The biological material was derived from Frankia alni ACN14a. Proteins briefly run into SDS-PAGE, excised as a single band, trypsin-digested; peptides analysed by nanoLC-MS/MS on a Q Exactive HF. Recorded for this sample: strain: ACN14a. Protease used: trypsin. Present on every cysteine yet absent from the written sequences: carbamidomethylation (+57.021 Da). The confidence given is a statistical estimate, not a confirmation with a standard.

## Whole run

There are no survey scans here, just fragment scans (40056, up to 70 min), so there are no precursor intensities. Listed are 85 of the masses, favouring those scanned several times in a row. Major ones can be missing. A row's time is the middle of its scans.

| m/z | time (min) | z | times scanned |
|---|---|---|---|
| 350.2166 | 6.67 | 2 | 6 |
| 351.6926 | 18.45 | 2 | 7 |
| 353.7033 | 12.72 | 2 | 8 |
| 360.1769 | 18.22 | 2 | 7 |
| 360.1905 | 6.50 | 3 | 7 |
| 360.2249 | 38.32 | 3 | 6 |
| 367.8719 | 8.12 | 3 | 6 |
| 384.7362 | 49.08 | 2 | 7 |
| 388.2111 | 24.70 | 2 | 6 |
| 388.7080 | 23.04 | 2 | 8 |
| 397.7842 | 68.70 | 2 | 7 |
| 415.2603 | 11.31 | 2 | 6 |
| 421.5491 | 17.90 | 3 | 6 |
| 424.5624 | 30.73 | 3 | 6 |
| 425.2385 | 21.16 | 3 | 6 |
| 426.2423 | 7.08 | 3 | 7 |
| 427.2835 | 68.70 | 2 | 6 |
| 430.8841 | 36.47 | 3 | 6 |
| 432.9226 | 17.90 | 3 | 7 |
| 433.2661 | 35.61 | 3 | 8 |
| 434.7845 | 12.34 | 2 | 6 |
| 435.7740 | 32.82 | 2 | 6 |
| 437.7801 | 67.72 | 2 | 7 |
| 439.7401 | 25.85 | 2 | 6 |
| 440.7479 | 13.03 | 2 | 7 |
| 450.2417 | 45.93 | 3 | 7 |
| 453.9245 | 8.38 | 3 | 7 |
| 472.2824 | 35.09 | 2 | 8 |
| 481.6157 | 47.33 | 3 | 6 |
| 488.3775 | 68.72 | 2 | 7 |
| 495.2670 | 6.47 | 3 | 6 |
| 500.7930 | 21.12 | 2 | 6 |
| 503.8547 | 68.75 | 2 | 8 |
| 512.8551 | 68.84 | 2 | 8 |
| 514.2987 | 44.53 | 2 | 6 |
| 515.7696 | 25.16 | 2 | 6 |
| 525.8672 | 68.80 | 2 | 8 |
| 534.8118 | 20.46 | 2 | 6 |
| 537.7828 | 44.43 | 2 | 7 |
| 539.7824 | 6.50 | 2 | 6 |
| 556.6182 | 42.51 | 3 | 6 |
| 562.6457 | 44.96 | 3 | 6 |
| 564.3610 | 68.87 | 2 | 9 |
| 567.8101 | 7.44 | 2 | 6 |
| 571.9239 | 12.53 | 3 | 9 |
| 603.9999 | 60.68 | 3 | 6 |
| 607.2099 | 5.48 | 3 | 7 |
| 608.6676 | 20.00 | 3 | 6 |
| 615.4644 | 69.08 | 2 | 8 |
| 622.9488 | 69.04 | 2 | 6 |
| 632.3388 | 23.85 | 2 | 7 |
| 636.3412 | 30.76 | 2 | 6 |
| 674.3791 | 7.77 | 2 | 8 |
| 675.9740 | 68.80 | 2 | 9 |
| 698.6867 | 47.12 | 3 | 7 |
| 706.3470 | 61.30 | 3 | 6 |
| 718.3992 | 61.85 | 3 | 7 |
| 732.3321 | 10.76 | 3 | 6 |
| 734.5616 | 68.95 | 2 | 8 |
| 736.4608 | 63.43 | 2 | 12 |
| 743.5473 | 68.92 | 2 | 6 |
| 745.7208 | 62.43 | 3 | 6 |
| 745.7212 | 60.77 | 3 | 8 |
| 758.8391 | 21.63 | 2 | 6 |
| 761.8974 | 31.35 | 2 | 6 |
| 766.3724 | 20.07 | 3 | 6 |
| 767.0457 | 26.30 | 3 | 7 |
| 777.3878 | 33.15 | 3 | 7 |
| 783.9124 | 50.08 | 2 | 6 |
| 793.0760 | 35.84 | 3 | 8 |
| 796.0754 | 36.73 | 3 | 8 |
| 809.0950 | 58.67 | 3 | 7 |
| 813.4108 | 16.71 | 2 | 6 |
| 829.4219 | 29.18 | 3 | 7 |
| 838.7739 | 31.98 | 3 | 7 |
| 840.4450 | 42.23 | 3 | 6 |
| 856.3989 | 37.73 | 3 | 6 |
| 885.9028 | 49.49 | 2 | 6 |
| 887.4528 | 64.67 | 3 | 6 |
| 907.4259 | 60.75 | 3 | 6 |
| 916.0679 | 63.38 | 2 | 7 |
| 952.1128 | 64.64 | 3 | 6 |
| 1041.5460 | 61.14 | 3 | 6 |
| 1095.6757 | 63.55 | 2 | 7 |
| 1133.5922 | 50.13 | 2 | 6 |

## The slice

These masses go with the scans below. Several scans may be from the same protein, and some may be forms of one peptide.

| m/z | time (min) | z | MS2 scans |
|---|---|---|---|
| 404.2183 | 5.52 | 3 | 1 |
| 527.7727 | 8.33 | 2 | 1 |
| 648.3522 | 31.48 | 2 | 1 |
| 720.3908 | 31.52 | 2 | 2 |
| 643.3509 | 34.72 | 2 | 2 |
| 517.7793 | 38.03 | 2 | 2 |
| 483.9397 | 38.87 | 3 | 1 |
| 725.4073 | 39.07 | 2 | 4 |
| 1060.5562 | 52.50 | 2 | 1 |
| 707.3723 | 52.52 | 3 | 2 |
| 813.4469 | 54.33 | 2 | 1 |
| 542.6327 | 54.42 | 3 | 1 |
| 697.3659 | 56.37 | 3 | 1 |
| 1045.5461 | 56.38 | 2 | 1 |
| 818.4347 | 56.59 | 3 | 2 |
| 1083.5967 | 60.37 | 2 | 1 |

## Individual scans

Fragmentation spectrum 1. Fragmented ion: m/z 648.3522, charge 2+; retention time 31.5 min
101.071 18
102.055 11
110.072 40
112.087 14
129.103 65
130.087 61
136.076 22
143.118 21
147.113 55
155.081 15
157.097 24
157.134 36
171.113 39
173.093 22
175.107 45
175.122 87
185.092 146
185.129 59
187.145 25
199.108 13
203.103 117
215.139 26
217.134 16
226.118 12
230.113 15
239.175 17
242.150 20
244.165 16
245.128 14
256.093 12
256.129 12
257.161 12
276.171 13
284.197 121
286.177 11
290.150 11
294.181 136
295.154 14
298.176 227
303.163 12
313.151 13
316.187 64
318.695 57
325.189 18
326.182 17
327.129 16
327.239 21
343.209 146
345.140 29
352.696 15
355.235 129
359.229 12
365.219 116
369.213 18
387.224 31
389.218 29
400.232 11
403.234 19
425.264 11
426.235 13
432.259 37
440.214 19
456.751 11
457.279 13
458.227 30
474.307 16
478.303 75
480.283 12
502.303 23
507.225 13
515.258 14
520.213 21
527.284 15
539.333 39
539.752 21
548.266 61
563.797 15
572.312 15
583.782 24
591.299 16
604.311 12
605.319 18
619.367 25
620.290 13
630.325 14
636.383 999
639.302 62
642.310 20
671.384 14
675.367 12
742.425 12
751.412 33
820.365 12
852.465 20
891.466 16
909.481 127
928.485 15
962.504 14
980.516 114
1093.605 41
Fragment ions:
mz,ion
636.38,y6
298.18,b3-H2O
185.09,b2-H2O
343.21,y3
294.18,int. PPV
909.48,y9
203.10,b2
365.22,int. PVPA
980.52,y10
175.12,y1
316.19,b3
185.13,int. LA
318.70,y6++
175.11,a2
1093.61,y11
539.33,y5
157.13,int. LA-CO
751.41,y7
387.22,b4
345.14,int. AGTD
215.14,int. TL
187.15,int. TL-CO
642.31,b7-H2O
852.47,y8
242.15,int. LAG
369.21,b4-H2O
326.18,y3-NH3
891.47,y9-H2O
527.28,b6-H2O
230.11,int. AGT
112.09,imm(R-NH3)
962.50,y10-H2O
426.24,b5-H2O
359.23,a4
286.18,int. TLA
ID: TTLAGTDPPVPAR
Conf.: 99%
Source protein: Uncharacterized protein (FRAAL1562, Q0RQF8)
Likely interfering peptide: GLPTGEAVATPAGR, charge 2, m/z 648.85; its peaks: b2 171.11, y4 400.23, y7 671.38, y8 742.43, y10 928.49

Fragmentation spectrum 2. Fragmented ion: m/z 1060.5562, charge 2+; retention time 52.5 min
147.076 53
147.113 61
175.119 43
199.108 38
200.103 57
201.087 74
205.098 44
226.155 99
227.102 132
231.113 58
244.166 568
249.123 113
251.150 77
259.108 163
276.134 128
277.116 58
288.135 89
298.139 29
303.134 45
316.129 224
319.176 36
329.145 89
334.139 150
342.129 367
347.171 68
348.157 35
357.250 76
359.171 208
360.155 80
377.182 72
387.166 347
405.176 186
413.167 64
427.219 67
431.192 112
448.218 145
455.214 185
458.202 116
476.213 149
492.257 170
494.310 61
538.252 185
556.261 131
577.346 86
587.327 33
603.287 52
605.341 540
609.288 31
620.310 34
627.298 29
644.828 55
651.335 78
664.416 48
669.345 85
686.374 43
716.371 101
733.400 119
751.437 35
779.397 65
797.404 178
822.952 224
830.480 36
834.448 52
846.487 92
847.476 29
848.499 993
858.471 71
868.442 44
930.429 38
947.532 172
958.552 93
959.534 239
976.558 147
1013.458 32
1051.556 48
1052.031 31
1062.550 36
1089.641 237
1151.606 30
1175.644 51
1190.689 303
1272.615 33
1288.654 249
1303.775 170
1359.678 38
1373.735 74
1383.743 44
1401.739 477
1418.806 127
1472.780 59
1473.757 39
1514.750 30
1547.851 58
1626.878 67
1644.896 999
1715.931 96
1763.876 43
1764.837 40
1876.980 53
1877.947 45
Fragment ions:
mz,ion
1644.90,y15
848.50,y8
244.17,y2
605.34,int. PSGLHI
342.13,int. PED
387.17,b4-H2O
1190.69,y11
959.53,y9-NH3
1089.64,y10
822.95,y15++
316.13,b3-H2O
405.18,b4
455.21,int. PEDL
1303.78,y12
492.26,int. PSGLH
259.11,b2-H2O
334.14,b3
476.21,b5
976.56,y9
448.22,a5
227.10,int. PE
556.26,int. PEDLT
276.13,int. FGA
1418.81,y13
458.20,b5-H2O
249.12,a2
226.16,y2-H2O
1715.93,y16
958.55,y9-H2O
669.35,int. PEDLTL
251.15,int. LH
357.25,y3
377.18,a4
858.47,y16++
347.17,int. FGAA
1626.88,y15-H2O
413.17,int. APED
494.31,y4
147.11,y1
1547.85,y14
277.12,b2
200.10,int. GAA
664.42,y6
1051.56,p-H2O++
205.10,int. FG
1763.88,b17
930.43,b9
199.11,int. PE-CO
830.48,y8-H2O
751.44,y7
1272.62,b12
1013.46,b10-H2O
1052.03,p-NH3++
298.14,int. APE
ID: EFGAAPEDLTLQPSGLHIPK
Conf.: 99%
Source protein: Dihydrodipicolinate reductase N-terminal domain-containing protein (FRAAL4027, Q0RIJ9)

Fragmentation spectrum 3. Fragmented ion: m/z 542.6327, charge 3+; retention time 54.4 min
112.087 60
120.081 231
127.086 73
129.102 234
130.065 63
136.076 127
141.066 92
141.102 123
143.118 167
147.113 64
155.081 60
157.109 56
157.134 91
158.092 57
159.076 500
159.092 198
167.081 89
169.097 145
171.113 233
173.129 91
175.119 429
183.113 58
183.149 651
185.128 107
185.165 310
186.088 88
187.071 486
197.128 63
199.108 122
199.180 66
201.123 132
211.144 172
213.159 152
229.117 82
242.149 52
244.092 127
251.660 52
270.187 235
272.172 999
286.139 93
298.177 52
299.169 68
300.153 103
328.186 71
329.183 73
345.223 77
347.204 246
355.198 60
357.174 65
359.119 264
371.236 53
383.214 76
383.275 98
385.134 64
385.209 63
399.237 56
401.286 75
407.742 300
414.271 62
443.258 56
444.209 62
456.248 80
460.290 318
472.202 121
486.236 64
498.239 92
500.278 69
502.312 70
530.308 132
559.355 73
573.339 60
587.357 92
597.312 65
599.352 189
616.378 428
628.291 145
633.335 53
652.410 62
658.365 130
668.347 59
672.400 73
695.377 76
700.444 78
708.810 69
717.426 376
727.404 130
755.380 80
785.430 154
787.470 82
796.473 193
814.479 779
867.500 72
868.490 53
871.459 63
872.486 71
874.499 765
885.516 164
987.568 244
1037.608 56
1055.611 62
Fragment ions:
mz,ion
814.48,y8
159.08,a2
187.07,b2
175.12,y1
616.38,y6
717.43,y7
460.29,y4
407.74,y8++
359.12,b4
347.20,y3
796.47,y8-H2O
599.35,y6-NH3
885.52,y9
628.29,b7
244.09,b3
472.20,b5
286.14,int. GDI
559.36,y5
867.50,y9-H2O
328.19,int. DIV
357.17,int. AGDI
385.21,int. GDIV
444.21,a5
1055.61,y11
355.20,int. PTGV
112.09,imm(R-NH3)
158.09,y1-NH3
1037.61,y11-H2O
443.26,y9++
157.11,y1-H2O
868.49,y9-NH3
242.15,int. GIA
ID: DAGDIVGIAPTGVIATR
Conf.: 99%
Source protein: Dihydrodipicolinate reductase N-terminal domain-containing protein (FRAAL4027, Q0RIJ9)
Likely interfering peptide: ANLLVLDGLR, charge 2, m/z 542.33; its peaks: b2 186.09, b3 299.17, y3 345.22, y5 573.34, y6 672.40

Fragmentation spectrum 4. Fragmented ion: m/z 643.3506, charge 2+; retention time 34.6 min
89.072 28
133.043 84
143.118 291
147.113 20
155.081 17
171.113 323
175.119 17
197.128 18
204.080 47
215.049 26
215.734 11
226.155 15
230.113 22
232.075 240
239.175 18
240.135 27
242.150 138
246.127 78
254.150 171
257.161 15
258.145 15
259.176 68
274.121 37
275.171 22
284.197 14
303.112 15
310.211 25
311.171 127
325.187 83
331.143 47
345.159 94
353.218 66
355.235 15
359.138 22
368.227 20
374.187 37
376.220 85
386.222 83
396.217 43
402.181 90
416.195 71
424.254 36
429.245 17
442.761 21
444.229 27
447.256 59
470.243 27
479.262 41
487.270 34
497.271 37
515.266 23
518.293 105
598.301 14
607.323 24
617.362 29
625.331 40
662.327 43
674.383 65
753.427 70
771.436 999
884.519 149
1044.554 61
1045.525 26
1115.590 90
Fragment ions:
mz,ion
771.44,y8
171.11,b2
143.12,a2
232.08,int. AC
254.15,int. PGV
884.52,y9
242.15,b3
518.29,y5
345.16,int. ACL
1115.59,y11
402.18,b4
376.22,y3
133.04,imm(C(cam))
386.22,y8++
325.19,int. PGVA
246.13,int. CL-CO
753.43,y8-H2O
674.38,y7
1044.55,y10
447.26,y4
331.14,int. VAC
204.08,int. AC-CO
374.19,a4
497.27,int. PGVAAT
274.12,int. CL
487.27,a5
617.36,y6
444.23,int. VACL
515.27,b5
275.17,y2
230.11,int. TQ
442.76,y9++
147.11,y1
155.08,int. PG
429.25,y4-H2O
257.16,y2-H2O
258.15,y2-NH3
ID: AVACLPGVAATQK
Conf.: 99%
Source protein: Dihydrodipicolinate reductase N-terminal domain-containing protein (FRAAL4027, Q0RIJ9)

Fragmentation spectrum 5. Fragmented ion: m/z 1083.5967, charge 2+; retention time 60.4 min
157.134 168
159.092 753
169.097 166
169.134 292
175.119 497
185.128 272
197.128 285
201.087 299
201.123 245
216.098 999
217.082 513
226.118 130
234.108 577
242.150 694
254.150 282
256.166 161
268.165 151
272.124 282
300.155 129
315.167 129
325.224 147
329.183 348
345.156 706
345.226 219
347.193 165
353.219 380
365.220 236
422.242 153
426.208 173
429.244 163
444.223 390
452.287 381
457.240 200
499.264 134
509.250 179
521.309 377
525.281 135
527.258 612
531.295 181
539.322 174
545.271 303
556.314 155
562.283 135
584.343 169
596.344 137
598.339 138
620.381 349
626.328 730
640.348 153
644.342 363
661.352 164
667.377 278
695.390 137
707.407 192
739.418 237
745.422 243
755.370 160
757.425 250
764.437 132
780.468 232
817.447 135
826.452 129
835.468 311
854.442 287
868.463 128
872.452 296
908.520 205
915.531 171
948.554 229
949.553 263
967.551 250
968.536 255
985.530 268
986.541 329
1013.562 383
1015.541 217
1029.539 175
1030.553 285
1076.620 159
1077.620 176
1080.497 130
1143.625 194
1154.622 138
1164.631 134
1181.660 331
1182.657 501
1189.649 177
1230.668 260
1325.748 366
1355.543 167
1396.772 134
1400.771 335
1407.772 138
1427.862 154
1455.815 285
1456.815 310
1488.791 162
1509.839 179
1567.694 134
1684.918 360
Fragment ions:
mz,ion
216.10,y2-H2O
159.09,imm(W)
626.33,b6-H2O
345.16,b3
242.15,int. GAL
527.26,b5-H2O
234.11,y2
217.08,y2-NH3
444.22,b4
1013.56,y11
452.29,int. PVGVV
353.22,int. PVGV
521.31,int. PAPVGV
644.34,b6
329.18,y3-H2O
1181.66,y13
986.54,b9 13C
545.27,b5
872.45,b8
854.44,b8-H2O
254.15,int. PVG
985.53,b9
757.43,b7
739.42,b7-H2O
365.22,int. PAPV
457.24,y5-H2O
539.32,int. PVGVVS
347.19,y3
661.35,y7
256.17,int. VGV
422.24,int. PAPVG
268.17,int. APV
817.45,y9
562.28,y6
1164.63,y13-NH3
315.17,int. VSGA
ID: TGWVTVLDLPAPVGVVSGALQS
Conf.: 99%
Source protein: Dihydrodipicolinate reductase N-terminal domain-containing protein (FRAAL4027, Q0RIJ9)

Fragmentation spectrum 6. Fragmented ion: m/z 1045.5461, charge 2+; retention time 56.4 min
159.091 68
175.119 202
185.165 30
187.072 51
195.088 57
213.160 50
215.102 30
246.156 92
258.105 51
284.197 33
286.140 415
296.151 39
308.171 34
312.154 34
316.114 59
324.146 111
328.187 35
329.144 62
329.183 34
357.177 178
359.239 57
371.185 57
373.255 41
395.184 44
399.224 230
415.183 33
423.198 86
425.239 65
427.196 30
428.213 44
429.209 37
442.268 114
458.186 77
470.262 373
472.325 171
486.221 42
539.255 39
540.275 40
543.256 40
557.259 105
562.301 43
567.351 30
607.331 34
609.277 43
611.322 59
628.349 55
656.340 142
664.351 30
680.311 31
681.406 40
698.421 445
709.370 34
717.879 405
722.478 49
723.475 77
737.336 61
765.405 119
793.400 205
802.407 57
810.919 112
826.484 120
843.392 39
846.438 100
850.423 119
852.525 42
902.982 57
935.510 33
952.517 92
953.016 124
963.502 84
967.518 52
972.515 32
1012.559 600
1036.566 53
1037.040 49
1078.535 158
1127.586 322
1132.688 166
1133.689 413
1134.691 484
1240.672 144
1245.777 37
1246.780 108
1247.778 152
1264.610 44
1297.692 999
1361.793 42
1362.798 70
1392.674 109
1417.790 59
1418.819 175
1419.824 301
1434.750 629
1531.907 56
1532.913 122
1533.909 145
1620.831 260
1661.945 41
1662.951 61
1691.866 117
Fragment ions:
mz,ion
1297.69,y11
1434.75,y12
1012.56,y8
698.42,y6
286.14,b3
717.88,y12++
470.26,b5
1127.59,y9
1620.83,y13
399.22,b4
793.40,b7
175.12,y1
472.33,y4
1078.54,b10
1240.67,y10
656.34,b6
953.02,y16++ 13C
826.48,y7
850.42,b8
765.41,a7
1691.87,y14
442.27,a5
810.92,y13++
324.15,int. WH
1392.67,b12
846.44,y14++
246.16,y2
952.52,y16++
423.20,int. HGID
963.50,b9
159.09,imm(W)
902.98,y15++
359.24,y3
195.09,int. HG
802.41,y13-NH3++
628.35,a6
187.07,b2
213.16,int. VL
1037.04,p-NH3++
1264.61,b11
395.18,int. AWH
543.26,int. IDWQ
296.15,int. WH-CO
328.19,int. DVL
308.17,int. HGI
709.37,y12-NH3++
284.20,int. VLA
935.51,a9
215.10,int. DV
185.17,int. VL-CO
ID: ADVLAWHGIDWQPELIAR
Conf.: 99%
Source protein: Dihydrodipicolinate reductase N-terminal domain-containing protein (FRAAL4027, Q0RIJ9)
Likely interfering peptide: AAVDAELGDLPALEHIVVVR, charge 2, m/z 1044.08; its peaks: b4 357.18, y3 373.26, b5 428.21, b6 557.26, y10 1132.69, y11 1245.78

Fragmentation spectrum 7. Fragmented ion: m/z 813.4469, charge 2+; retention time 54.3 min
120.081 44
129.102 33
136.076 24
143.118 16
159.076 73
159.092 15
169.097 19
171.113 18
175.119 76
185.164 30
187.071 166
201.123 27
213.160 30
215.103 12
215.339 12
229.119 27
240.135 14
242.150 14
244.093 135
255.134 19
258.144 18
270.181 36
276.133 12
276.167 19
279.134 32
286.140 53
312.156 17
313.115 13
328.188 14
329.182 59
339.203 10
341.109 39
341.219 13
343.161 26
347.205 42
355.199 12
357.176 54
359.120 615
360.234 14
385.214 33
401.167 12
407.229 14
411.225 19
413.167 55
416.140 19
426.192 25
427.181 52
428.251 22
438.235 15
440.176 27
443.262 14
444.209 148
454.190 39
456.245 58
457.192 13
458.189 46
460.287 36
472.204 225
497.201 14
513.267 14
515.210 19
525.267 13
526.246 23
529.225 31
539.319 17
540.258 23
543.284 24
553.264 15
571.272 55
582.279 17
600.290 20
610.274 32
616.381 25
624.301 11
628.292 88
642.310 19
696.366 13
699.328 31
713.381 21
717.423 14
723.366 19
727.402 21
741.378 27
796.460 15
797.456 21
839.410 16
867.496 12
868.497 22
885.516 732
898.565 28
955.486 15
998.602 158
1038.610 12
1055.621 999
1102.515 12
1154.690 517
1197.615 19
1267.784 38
The same neutral mass as scan 3, at another charge and at about the same time. Recurring here: scan 3's y1, y3, y4, y6, y7, y9, y9++ and y11.
Fragment ions:
mz,ion
1055.62,y11
885.52,y9
359.12,b4
1154.69,y12
472.20,b5
187.07,b2
998.60,y10
444.21,a5
244.09,b3
628.29,b7
175.12,y1
159.08,a2
571.27,b6
357.18,int. AGDI
286.14,int. GDI
347.21,y3
341.11,b4-H2O
454.19,b5-H2O
1267.78,y13
460.29,y4
270.18,int. IVG
213.16,int. IV
185.16,int. IV-CO
229.12,int. DI
741.38,b8
201.12,int. DI-CO
616.38,y6
868.50,y9-NH3
713.38,a8
797.46,y8-NH3
723.37,b8-H2O
169.10,int. AP
276.17,y2
171.11,int. GI
258.14,int. TGV
539.32,int. PTGVIA
143.12,int. GI-CO
553.26,b6-H2O
796.46,y8-H2O
717.42,y7
240.14,int. TGV-H2O
242.15,int. GIA
328.19,int. DIV
443.26,y9++
341.22,int. VGIA
355.20,int. PTGV
339.20,int. GIAP
ID: DAGDIVGIAPTGVIATR
Conf.: 99%
Source protein: Dihydrodipicolinate reductase N-terminal domain-containing protein (FRAAL4027, Q0RIJ9)

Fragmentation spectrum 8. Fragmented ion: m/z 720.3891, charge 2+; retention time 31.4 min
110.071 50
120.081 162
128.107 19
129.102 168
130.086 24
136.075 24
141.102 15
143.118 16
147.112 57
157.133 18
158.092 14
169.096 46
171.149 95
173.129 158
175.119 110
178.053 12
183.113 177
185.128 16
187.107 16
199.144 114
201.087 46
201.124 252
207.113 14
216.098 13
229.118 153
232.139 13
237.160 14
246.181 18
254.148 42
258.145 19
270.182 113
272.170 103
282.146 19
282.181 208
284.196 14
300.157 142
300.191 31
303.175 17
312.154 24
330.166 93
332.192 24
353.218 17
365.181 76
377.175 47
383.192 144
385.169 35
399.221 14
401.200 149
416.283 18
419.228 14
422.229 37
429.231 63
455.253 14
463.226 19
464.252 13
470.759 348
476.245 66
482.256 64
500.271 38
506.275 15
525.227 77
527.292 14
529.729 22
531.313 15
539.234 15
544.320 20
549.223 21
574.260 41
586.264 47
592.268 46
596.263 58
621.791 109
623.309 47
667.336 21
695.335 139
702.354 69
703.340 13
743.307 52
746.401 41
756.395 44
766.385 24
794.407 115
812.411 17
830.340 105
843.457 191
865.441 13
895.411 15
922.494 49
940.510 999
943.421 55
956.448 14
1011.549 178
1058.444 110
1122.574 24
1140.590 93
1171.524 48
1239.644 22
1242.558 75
Fragment ions:
mz,ion
940.51,y9
470.76,y9++
201.12,b2
282.18,b3-H2O
843.46,y8
1011.55,y10
183.11,b2-H2O
129.10,y1-H2O
173.13,a2
229.12,int. VE
401.20,int. TVEA
300.16,int. VEA
199.14,int. VV
270.18,int. AVV
171.15,int. VV-CO
1140.59,y11
330.17,int. TVE
525.23,int. PPSQD
482.26,b5-H2O
429.23,b4
596.26,int. PPSQDA
147.11,y1
922.49,y9-H2O
201.09,int. EA
169.10,int. AP
746.40,y7
500.27,b5
422.23,y8++
300.19,b3
312.15,int. TVE-H2O
1122.57,y11-H2O
130.09,y1-NH3
1239.64,y12
282.15,int. PPS
246.18,y2
416.28,y4
141.10,int. AP-CO
531.31,y5
506.28,y10++
216.10,int. SQ
ID: VTVEAPPSQDAVVK
Conf.: 99%
Source protein: Uncharacterized protein (FRAAL1562, Q0RQF8)

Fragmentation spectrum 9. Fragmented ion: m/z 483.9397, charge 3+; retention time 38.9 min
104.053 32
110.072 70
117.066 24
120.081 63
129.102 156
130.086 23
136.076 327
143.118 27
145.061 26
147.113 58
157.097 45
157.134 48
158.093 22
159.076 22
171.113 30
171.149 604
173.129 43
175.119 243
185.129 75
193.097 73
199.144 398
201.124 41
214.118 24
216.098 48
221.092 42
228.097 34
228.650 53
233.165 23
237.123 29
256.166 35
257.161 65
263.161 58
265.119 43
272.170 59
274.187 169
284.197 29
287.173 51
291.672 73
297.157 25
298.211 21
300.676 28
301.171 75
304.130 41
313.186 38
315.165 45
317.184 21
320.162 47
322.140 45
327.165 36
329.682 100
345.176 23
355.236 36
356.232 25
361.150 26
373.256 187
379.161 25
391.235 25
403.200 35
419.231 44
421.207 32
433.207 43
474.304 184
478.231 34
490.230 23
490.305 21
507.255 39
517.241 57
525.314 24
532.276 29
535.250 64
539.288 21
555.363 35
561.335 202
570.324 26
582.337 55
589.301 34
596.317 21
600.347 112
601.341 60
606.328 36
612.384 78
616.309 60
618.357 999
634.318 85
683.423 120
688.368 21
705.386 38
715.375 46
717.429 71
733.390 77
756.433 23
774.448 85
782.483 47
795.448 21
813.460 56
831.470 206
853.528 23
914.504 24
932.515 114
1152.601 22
Fragment ions:
mz,ion
618.36,y6
171.15,a2
199.14,b2
136.08,imm(Y)
175.12,y1
831.47,y9
561.34,y5
373.26,y3
474.30,y4
274.19,y2
129.10,int. VG-CO
932.52,y10
600.35,y6-H2O
774.45,y8
733.39,b8
301.17,y6-NH3++
193.10,int. GY-CO
717.43,y7
257.16,y2-NH3
601.34,b6-H2O
813.46,y9-H2O
228.65,y4-H2O++
216.10,int. TGG
320.16,int. VGY
715.38,b8-H2O
157.10,int. VG
322.14,int. GYT
315.17,int. TGGV
419.23,int. VVGY
265.12,int. YT
173.13,int. TV-CO
221.09,int. GY
201.12,int. TV
304.13,int. GYT-H2O
355.24,b4
256.17,int. VVG
421.21,int. VGYT
237.12,int. YT-CO
300.68,y6-H2O++
145.06,int. GS
379.16,int. GYTG
356.23,y3-NH3
914.50,y10-H2O
117.07,int. GS-CO
214.12,int. GGV
756.43,y8-H2O
345.18,int. VGST
1152.60,y12
159.08,int. TG
158.09,y1-NH3
539.29,y11-H2O++
298.21,b3
ID: VVVGYTGGVGSTVVR
Conf.: 99%
Source protein: Dihydrodipicolinate reductase N-terminal domain-containing protein (FRAAL4027, Q0RIJ9)

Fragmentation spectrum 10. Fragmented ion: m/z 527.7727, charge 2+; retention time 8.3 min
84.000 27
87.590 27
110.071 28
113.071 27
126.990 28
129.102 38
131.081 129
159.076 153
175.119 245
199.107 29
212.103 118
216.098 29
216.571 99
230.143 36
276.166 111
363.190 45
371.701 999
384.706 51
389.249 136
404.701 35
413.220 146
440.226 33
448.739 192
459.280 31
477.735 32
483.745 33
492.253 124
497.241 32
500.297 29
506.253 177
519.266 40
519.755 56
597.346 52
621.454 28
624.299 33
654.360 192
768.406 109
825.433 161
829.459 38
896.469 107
Fragment ions:
mz,ion
175.12,y1
448.74,y9++
654.36,y6
825.43,y8
159.08,b2
413.22,y8++
389.25,y3
131.08,a2
492.25,y10++
212.10,b3-H2O
276.17,y2
768.41,y7
896.47,y9
597.35,y5
384.71,y7++
404.70,y8-NH3++
440.23,y9-NH3++
483.75,y10-NH3++
216.10,int. SAG
110.07,imm(H)
ID: ASAGNGAHLTR
Conf.: 99%
Source protein: Uncharacterized protein (FRAAL1562, Q0RQF8)

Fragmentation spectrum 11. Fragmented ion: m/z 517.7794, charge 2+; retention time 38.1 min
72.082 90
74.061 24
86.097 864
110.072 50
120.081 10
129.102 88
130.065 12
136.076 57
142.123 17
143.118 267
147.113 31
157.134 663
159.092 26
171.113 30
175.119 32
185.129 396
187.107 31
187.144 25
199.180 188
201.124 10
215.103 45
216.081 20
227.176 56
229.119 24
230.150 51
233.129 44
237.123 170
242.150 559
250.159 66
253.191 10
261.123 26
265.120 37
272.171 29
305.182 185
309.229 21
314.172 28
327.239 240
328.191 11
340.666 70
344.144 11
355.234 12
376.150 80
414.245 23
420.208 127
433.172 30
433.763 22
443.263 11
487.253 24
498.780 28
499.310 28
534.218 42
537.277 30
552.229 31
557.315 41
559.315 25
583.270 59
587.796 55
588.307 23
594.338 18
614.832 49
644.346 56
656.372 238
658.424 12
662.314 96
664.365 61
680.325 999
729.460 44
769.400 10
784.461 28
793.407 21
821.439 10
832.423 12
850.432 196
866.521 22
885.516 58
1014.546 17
Fragment ions:
mz,ion
680.33,y6
86.10,imm(L/I)
157.13,a2
242.15,b3
185.13,b2
143.12,int. LG-CO
327.24,a4
850.43,y8
305.18,y3
420.21,y4
662.31,y6-H2O
129.10,y1-H2O
376.15,int. PYD
340.67,y6++
583.27,y5
136.08,imm(Y)
230.15,y2-H2O
233.13,int. PY-CO
534.22,int. PYDGT
147.11,y1
433.17,int. PYDG
171.11,int. LG
261.12,int. PY
74.06,imm(T)
793.41,y7
355.23,b4
832.42,y8-H2O
ID: ALGIPYDGTK
Conf.: 99%
Source protein: Dihydrodipicolinate reductase N-terminal domain-containing protein (FRAAL4027, Q0RIJ9)

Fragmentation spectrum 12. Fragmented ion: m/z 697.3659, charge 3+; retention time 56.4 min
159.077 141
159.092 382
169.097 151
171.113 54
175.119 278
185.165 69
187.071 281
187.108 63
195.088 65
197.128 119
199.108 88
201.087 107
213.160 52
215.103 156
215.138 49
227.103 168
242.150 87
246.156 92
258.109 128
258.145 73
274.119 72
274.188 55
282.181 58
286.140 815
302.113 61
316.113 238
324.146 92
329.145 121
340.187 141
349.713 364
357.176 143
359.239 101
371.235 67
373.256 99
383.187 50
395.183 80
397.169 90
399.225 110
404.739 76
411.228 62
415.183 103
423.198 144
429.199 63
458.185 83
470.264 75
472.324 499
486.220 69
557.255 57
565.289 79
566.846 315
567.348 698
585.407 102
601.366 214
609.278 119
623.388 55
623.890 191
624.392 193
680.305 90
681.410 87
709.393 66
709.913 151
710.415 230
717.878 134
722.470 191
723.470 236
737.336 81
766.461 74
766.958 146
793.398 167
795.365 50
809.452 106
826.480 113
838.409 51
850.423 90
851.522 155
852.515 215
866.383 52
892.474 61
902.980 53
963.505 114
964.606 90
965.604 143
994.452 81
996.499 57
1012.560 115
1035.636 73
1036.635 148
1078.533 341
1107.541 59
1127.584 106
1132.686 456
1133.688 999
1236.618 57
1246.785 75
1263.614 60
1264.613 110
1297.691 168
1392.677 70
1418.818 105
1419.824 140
Same neutral mass as scan 6, at another charge and at about the same time. Shared peaks include that scan's y3, y4, y7, y8, y9, y11, y12++ and y15++.
Fragment ions:
mz,ion
286.14,b3
472.32,y4
159.09,imm(W)
349.71,y6++
1078.53,b10
187.07,b2
175.12,y1
601.37,y5
1297.69,y11
793.40,b7
423.20,int. HGID
159.08,a2
340.19,int. PEL
717.88,y12++
1012.56,y8
963.51,b9
826.48,y7
399.23,b4
1264.61,b11
1127.58,y9
809.45,y7-NH3
359.24,y3
246.16,y2
850.42,b8
395.18,int. AWH
404.74,y7-H2O++
470.26,b5
258.15,a3
1392.68,b12
1236.62,a11
902.98,y15++
ID: ADVLAWHGIDWQPELIAR
Conf.: 99%
Source protein: Dihydrodipicolinate reductase N-terminal domain-containing protein (FRAAL4027, Q0RIJ9)
Likely interfering peptide: AAVDAELGDLPALEHIVVVR, charge 3, m/z 696.39; its peaks: b3 242.15, y2 274.19, b4 357.18, y3 373.26, b6 557.26, y5 585.41, y6 722.47, y9 1035.64, y10 1132.69

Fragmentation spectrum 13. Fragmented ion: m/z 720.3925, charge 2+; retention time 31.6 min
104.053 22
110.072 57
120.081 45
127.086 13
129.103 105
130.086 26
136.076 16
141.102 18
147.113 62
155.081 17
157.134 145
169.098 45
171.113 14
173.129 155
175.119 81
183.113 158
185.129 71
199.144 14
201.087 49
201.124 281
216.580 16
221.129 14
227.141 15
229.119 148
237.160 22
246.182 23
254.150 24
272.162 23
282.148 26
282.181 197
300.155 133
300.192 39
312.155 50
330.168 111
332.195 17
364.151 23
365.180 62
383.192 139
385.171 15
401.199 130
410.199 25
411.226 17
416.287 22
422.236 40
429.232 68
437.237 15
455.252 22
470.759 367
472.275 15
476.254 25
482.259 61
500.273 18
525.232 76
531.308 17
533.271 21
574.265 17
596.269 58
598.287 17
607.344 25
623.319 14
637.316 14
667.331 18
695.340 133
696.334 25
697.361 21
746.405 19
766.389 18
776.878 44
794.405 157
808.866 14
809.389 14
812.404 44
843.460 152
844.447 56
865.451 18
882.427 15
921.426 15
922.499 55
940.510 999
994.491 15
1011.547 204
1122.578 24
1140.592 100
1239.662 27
Same precursor as scan 8 and at about the same time. The peaks in common include scan 8's y7, y8, y8++, y9, y9++, y10, y11 and y12.
Fragment ions:
mz,ion
940.51,y9
470.76,y9++
201.12,b2
1011.55,y10
282.18,b3-H2O
183.11,b2-H2O
173.13,a2
843.46,y8
229.12,int. VE
300.16,int. VEA
330.17,int. TVE
129.10,y1-H2O
1140.59,y11
525.23,int. PPSQD
429.23,b4
147.11,y1
482.26,b5-H2O
596.27,int. PPSQDA
922.50,y9-H2O
312.16,int. TVE-H2O
201.09,int. EA
169.10,int. AP
422.24,y8++
300.19,b3
1239.66,y12
130.09,y1-NH3
1122.58,y11-H2O
246.18,y2
416.29,y4
746.41,y7
141.10,int. AP-CO
500.27,b5
411.23,b4-H2O
598.29,int. PSQDAV
472.28,a5
199.14,int. VV
171.11,int. AV
ID: VTVEAPPSQDAVVK
Conf.: 99%
Source protein: Uncharacterized protein (FRAAL1562, Q0RQF8)

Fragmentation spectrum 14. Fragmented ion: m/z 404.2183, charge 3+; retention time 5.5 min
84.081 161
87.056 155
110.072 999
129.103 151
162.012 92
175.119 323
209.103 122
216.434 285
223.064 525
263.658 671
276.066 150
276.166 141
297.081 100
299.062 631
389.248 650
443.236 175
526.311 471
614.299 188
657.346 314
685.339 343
Compared with scan 10, this peptide measures about 156.10 Da heavier. Recurring here: scan 10's y1, y2 and y3.
Fragment ions:
mz,ion
110.07,imm(H)
263.66,y4++
389.25,y3
526.31,y4
685.34,b8
175.12,y1
657.35,a8
614.30,b7
443.24,b5
87.06,imm(N)
276.17,y2
209.10,int. AH
ID: RASAGNGAHLTR
Conf.: 99%
Source protein: Uncharacterized protein (FRAAL1562, Q0RQF8)

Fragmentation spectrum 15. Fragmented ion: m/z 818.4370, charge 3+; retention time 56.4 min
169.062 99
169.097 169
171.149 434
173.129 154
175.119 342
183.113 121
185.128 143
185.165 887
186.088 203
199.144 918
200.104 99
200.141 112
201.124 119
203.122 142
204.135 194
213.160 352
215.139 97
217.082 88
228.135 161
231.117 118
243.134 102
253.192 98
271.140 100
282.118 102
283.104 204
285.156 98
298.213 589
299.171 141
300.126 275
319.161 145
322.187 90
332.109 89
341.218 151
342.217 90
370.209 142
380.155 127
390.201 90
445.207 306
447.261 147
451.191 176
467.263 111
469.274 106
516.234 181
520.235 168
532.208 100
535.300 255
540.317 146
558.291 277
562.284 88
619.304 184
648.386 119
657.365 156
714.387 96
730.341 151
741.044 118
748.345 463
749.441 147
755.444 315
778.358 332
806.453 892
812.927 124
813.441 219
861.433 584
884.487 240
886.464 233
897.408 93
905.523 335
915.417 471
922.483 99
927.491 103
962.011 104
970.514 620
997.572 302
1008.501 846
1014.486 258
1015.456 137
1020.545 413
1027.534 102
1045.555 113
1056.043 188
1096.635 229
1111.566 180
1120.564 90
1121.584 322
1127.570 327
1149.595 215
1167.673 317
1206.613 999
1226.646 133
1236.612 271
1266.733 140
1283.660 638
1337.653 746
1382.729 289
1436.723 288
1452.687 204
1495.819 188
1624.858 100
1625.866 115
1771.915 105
Fragment ions:
mz,ion
185.17,a2
1283.66,y12
970.51,y18++
915.42,y8
213.16,b2
778.36,y7
1127.57,y10
445.21,int. PAFE
1382.73,y13
558.29,int. PAFEL
1014.49,y9
886.46,y16++
204.14,y2
1056.04,y20++
1495.82,y14
1111.57,y21-NH3++
657.37,int. PAFELV
341.22,b3
447.26,y4
319.16,y3
1226.65,y11
812.93,y15++
1625.87,y15 13C
1771.92,y16
1027.53,y19++
1624.86,y15
285.16,int. VQG
897.41,y8-H2O
390.20,int. FEL
332.11,int. SED
562.28,y5
ID: LVQGNPAFELVGVLVHSEDKDGK selected as M+2
Conf.: 99%
Source protein: Dihydrodipicolinate reductase N-terminal domain-containing protein (FRAAL4027, Q0RIJ9)

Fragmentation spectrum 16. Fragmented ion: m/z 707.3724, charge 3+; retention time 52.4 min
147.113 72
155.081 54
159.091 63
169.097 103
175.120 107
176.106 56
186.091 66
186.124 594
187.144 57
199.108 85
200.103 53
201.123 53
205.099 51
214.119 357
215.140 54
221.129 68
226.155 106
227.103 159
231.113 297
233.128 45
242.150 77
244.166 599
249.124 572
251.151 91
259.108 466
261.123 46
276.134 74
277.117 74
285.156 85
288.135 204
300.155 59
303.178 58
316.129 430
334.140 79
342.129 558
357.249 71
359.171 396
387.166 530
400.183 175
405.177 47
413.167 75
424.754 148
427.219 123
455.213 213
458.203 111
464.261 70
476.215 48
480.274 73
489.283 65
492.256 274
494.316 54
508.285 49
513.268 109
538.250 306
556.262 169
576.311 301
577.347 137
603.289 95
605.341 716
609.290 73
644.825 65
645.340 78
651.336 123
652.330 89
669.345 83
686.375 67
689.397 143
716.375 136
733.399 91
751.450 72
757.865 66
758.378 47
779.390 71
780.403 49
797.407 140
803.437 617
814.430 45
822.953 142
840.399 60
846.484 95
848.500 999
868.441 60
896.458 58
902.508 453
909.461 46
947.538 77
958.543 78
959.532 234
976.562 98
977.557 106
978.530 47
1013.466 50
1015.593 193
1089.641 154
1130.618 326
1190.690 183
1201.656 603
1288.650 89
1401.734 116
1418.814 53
Same neutral mass as scan 2, at another charge and at about the same time. Shared peaks include that scan's y3, y7, y8, y9, y10, y11, y13 and y15++.
Fragment ions:
mz,ion
848.50,y8
605.34,int. PSGLHI
244.17,y2
249.12,a2
342.13,int. PED
387.17,b4-H2O
259.11,b2-H2O
316.13,b3-H2O
492.26,int. PSGLH
959.53,y9-NH3
455.21,int. PEDL
1190.69,y11
556.26,int. PEDLT
1089.64,y10
424.75,y8++
822.95,y15++
458.20,b5-H2O
977.56,y9 13C
226.16,y2-H2O
976.56,y9
669.35,int. PEDLTL
334.14,b3
958.54,y9-H2O
413.17,int. APED
276.13,int. FGA
277.12,b2
480.27,y9-NH3++
147.11,y1
751.45,y7
357.25,y3
200.10,int. GAA
1418.81,y13
1013.47,b10-H2O
476.22,b5
405.18,b4
ID: EFGAAPEDLTLQPSGLHIPK
Conf.: 99%
Source protein: Dihydrodipicolinate reductase N-terminal domain-containing protein (FRAAL4027, Q0RIJ9)
Likely interfering peptide: NVADLVNISSVAGR, charge 2, m/z 707.89; its peaks: y1 175.12, b2 214.12, b3 285.16, y3 303.18, b4 400.18, b5 513.27, y6 576.31, y7 689.40, y8 803.44, y9 902.51, y10 1015.59, y11 1130.62, y12 1201.66

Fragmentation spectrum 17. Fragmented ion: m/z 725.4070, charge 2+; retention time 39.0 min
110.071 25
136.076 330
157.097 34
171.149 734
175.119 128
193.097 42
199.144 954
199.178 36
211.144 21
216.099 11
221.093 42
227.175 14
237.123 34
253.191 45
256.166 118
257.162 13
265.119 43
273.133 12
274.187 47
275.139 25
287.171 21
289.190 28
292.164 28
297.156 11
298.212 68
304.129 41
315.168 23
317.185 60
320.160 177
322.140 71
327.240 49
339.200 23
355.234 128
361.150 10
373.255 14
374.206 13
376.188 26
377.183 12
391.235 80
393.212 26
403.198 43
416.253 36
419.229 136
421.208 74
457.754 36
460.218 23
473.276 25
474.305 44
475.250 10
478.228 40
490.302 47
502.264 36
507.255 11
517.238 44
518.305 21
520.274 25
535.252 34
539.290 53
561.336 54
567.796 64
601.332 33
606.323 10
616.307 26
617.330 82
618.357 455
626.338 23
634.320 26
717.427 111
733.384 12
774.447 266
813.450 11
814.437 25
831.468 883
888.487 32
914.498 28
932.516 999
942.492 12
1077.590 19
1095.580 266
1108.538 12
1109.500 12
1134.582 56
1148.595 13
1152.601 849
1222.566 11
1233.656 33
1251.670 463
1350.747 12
Same neutral mass as scan 9, in a different charge state and at about the same time. The peaks in common include that scan's y4, y5, y6, y7, y8, y9, y10 and y12.
Fragment ions:
mz,ion
932.52,y10
199.14,b2
831.47,y9
1152.60,y12
171.15,a2
1251.67,y13
618.36,y6
136.08,imm(Y)
1095.58,y11
774.45,y8
320.16,int. VGY
419.23,int. VVGY
355.23,b4
175.12,y1
256.17,int. VVG
717.43,y7
617.33,y13-H2O++
421.21,int. VGYT
322.14,int. GYT
298.21,b3
567.80,y12-H2O++
1134.58,y12-H2O
561.34,y5
539.29,y11-H2O++
327.24,a4
274.19,y2
474.31,y4
265.12,int. YT
193.10,int. GY-CO
221.09,int. GY
304.13,int. GYT-H2O
457.75,y10-H2O++
237.12,int. YT-CO
157.10,int. VG
601.33,b6-H2O
1233.66,y13-H2O
914.50,y10-H2O
626.34,y13++
315.17,int. TGGV
373.26,y3
257.16,y2-NH3
733.38,b8
1350.75,y14
216.10,int. TGG
ID: VVVGYTGGVGSTVVR
Conf.: 99%
Source protein: Dihydrodipicolinate reductase N-terminal domain-containing protein (FRAAL4027, Q0RIJ9)

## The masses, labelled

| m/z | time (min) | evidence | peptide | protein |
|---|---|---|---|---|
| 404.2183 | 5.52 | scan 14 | RASAGNGAHLTR | Uncharacterized protein (Q0RQF8) |
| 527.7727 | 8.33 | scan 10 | ASAGNGAHLTR | Uncharacterized protein (Q0RQF8) |
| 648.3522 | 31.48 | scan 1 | TTLAGTDPPVPAR | Uncharacterized protein (Q0RQF8) |
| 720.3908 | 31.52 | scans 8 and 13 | VTVEAPPSQDAVVK | Uncharacterized protein (Q0RQF8) |
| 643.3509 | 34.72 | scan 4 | AVACLPGVAATQK | Dihydrodipicolinate reductase N-terminal domain-containing protein (Q0RIJ9) |
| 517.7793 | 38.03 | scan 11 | ALGIPYDGTK | Dihydrodipicolinate reductase N-terminal domain-containing protein (Q0RIJ9) |
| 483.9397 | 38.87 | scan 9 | VVVGYTGGVGSTVVR | Dihydrodipicolinate reductase N-terminal domain-containing protein (Q0RIJ9) |
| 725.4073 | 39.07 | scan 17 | VVVGYTGGVGSTVVR | Dihydrodipicolinate reductase N-terminal domain-containing protein (Q0RIJ9) |
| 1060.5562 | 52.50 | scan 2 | EFGAAPEDLTLQPSGLHIPK | Dihydrodipicolinate reductase N-terminal domain-containing protein (Q0RIJ9) |
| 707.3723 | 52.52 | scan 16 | EFGAAPEDLTLQPSGLHIPK | Dihydrodipicolinate reductase N-terminal domain-containing protein (Q0RIJ9) |
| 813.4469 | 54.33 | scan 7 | DAGDIVGIAPTGVIATR | Dihydrodipicolinate reductase N-terminal domain-containing protein (Q0RIJ9) |
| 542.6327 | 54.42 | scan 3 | DAGDIVGIAPTGVIATR | Dihydrodipicolinate reductase N-terminal domain-containing protein (Q0RIJ9) |
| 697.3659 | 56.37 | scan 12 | ADVLAWHGIDWQPELIAR | Dihydrodipicolinate reductase N-terminal domain-containing protein (Q0RIJ9) |
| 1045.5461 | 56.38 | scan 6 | ADVLAWHGIDWQPELIAR | Dihydrodipicolinate reductase N-terminal domain-containing protein (Q0RIJ9) |
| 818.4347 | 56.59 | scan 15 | LVQGNPAFELVGVLVHSEDKDGK selected as M+2 | Dihydrodipicolinate reductase N-terminal domain-containing protein (Q0RIJ9) |
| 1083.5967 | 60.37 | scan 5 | TGWVTVLDLPAPVGVVSGALQS | Dihydrodipicolinate reductase N-terminal domain-containing protein (Q0RIJ9) |

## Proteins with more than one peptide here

- Scans 1, 8, 10, 13 and 14: 4 peptides of Uncharacterized protein (FRAAL1562, Q0RQF8). These scans cover residues 126-138, 176-187 and 235-248 of its 348 residues.
- Scans 2, 3, 4, 5, 6, 7, 9, 11, 12, 15, 16 and 17: 8 peptides of Dihydrodipicolinate reductase N-terminal domain-containing protein (FRAAL4027, Q0RIJ9). These scans cover residues 5-59, 69-86, 209-218, 223-242 and 321-355 of its 355 residues.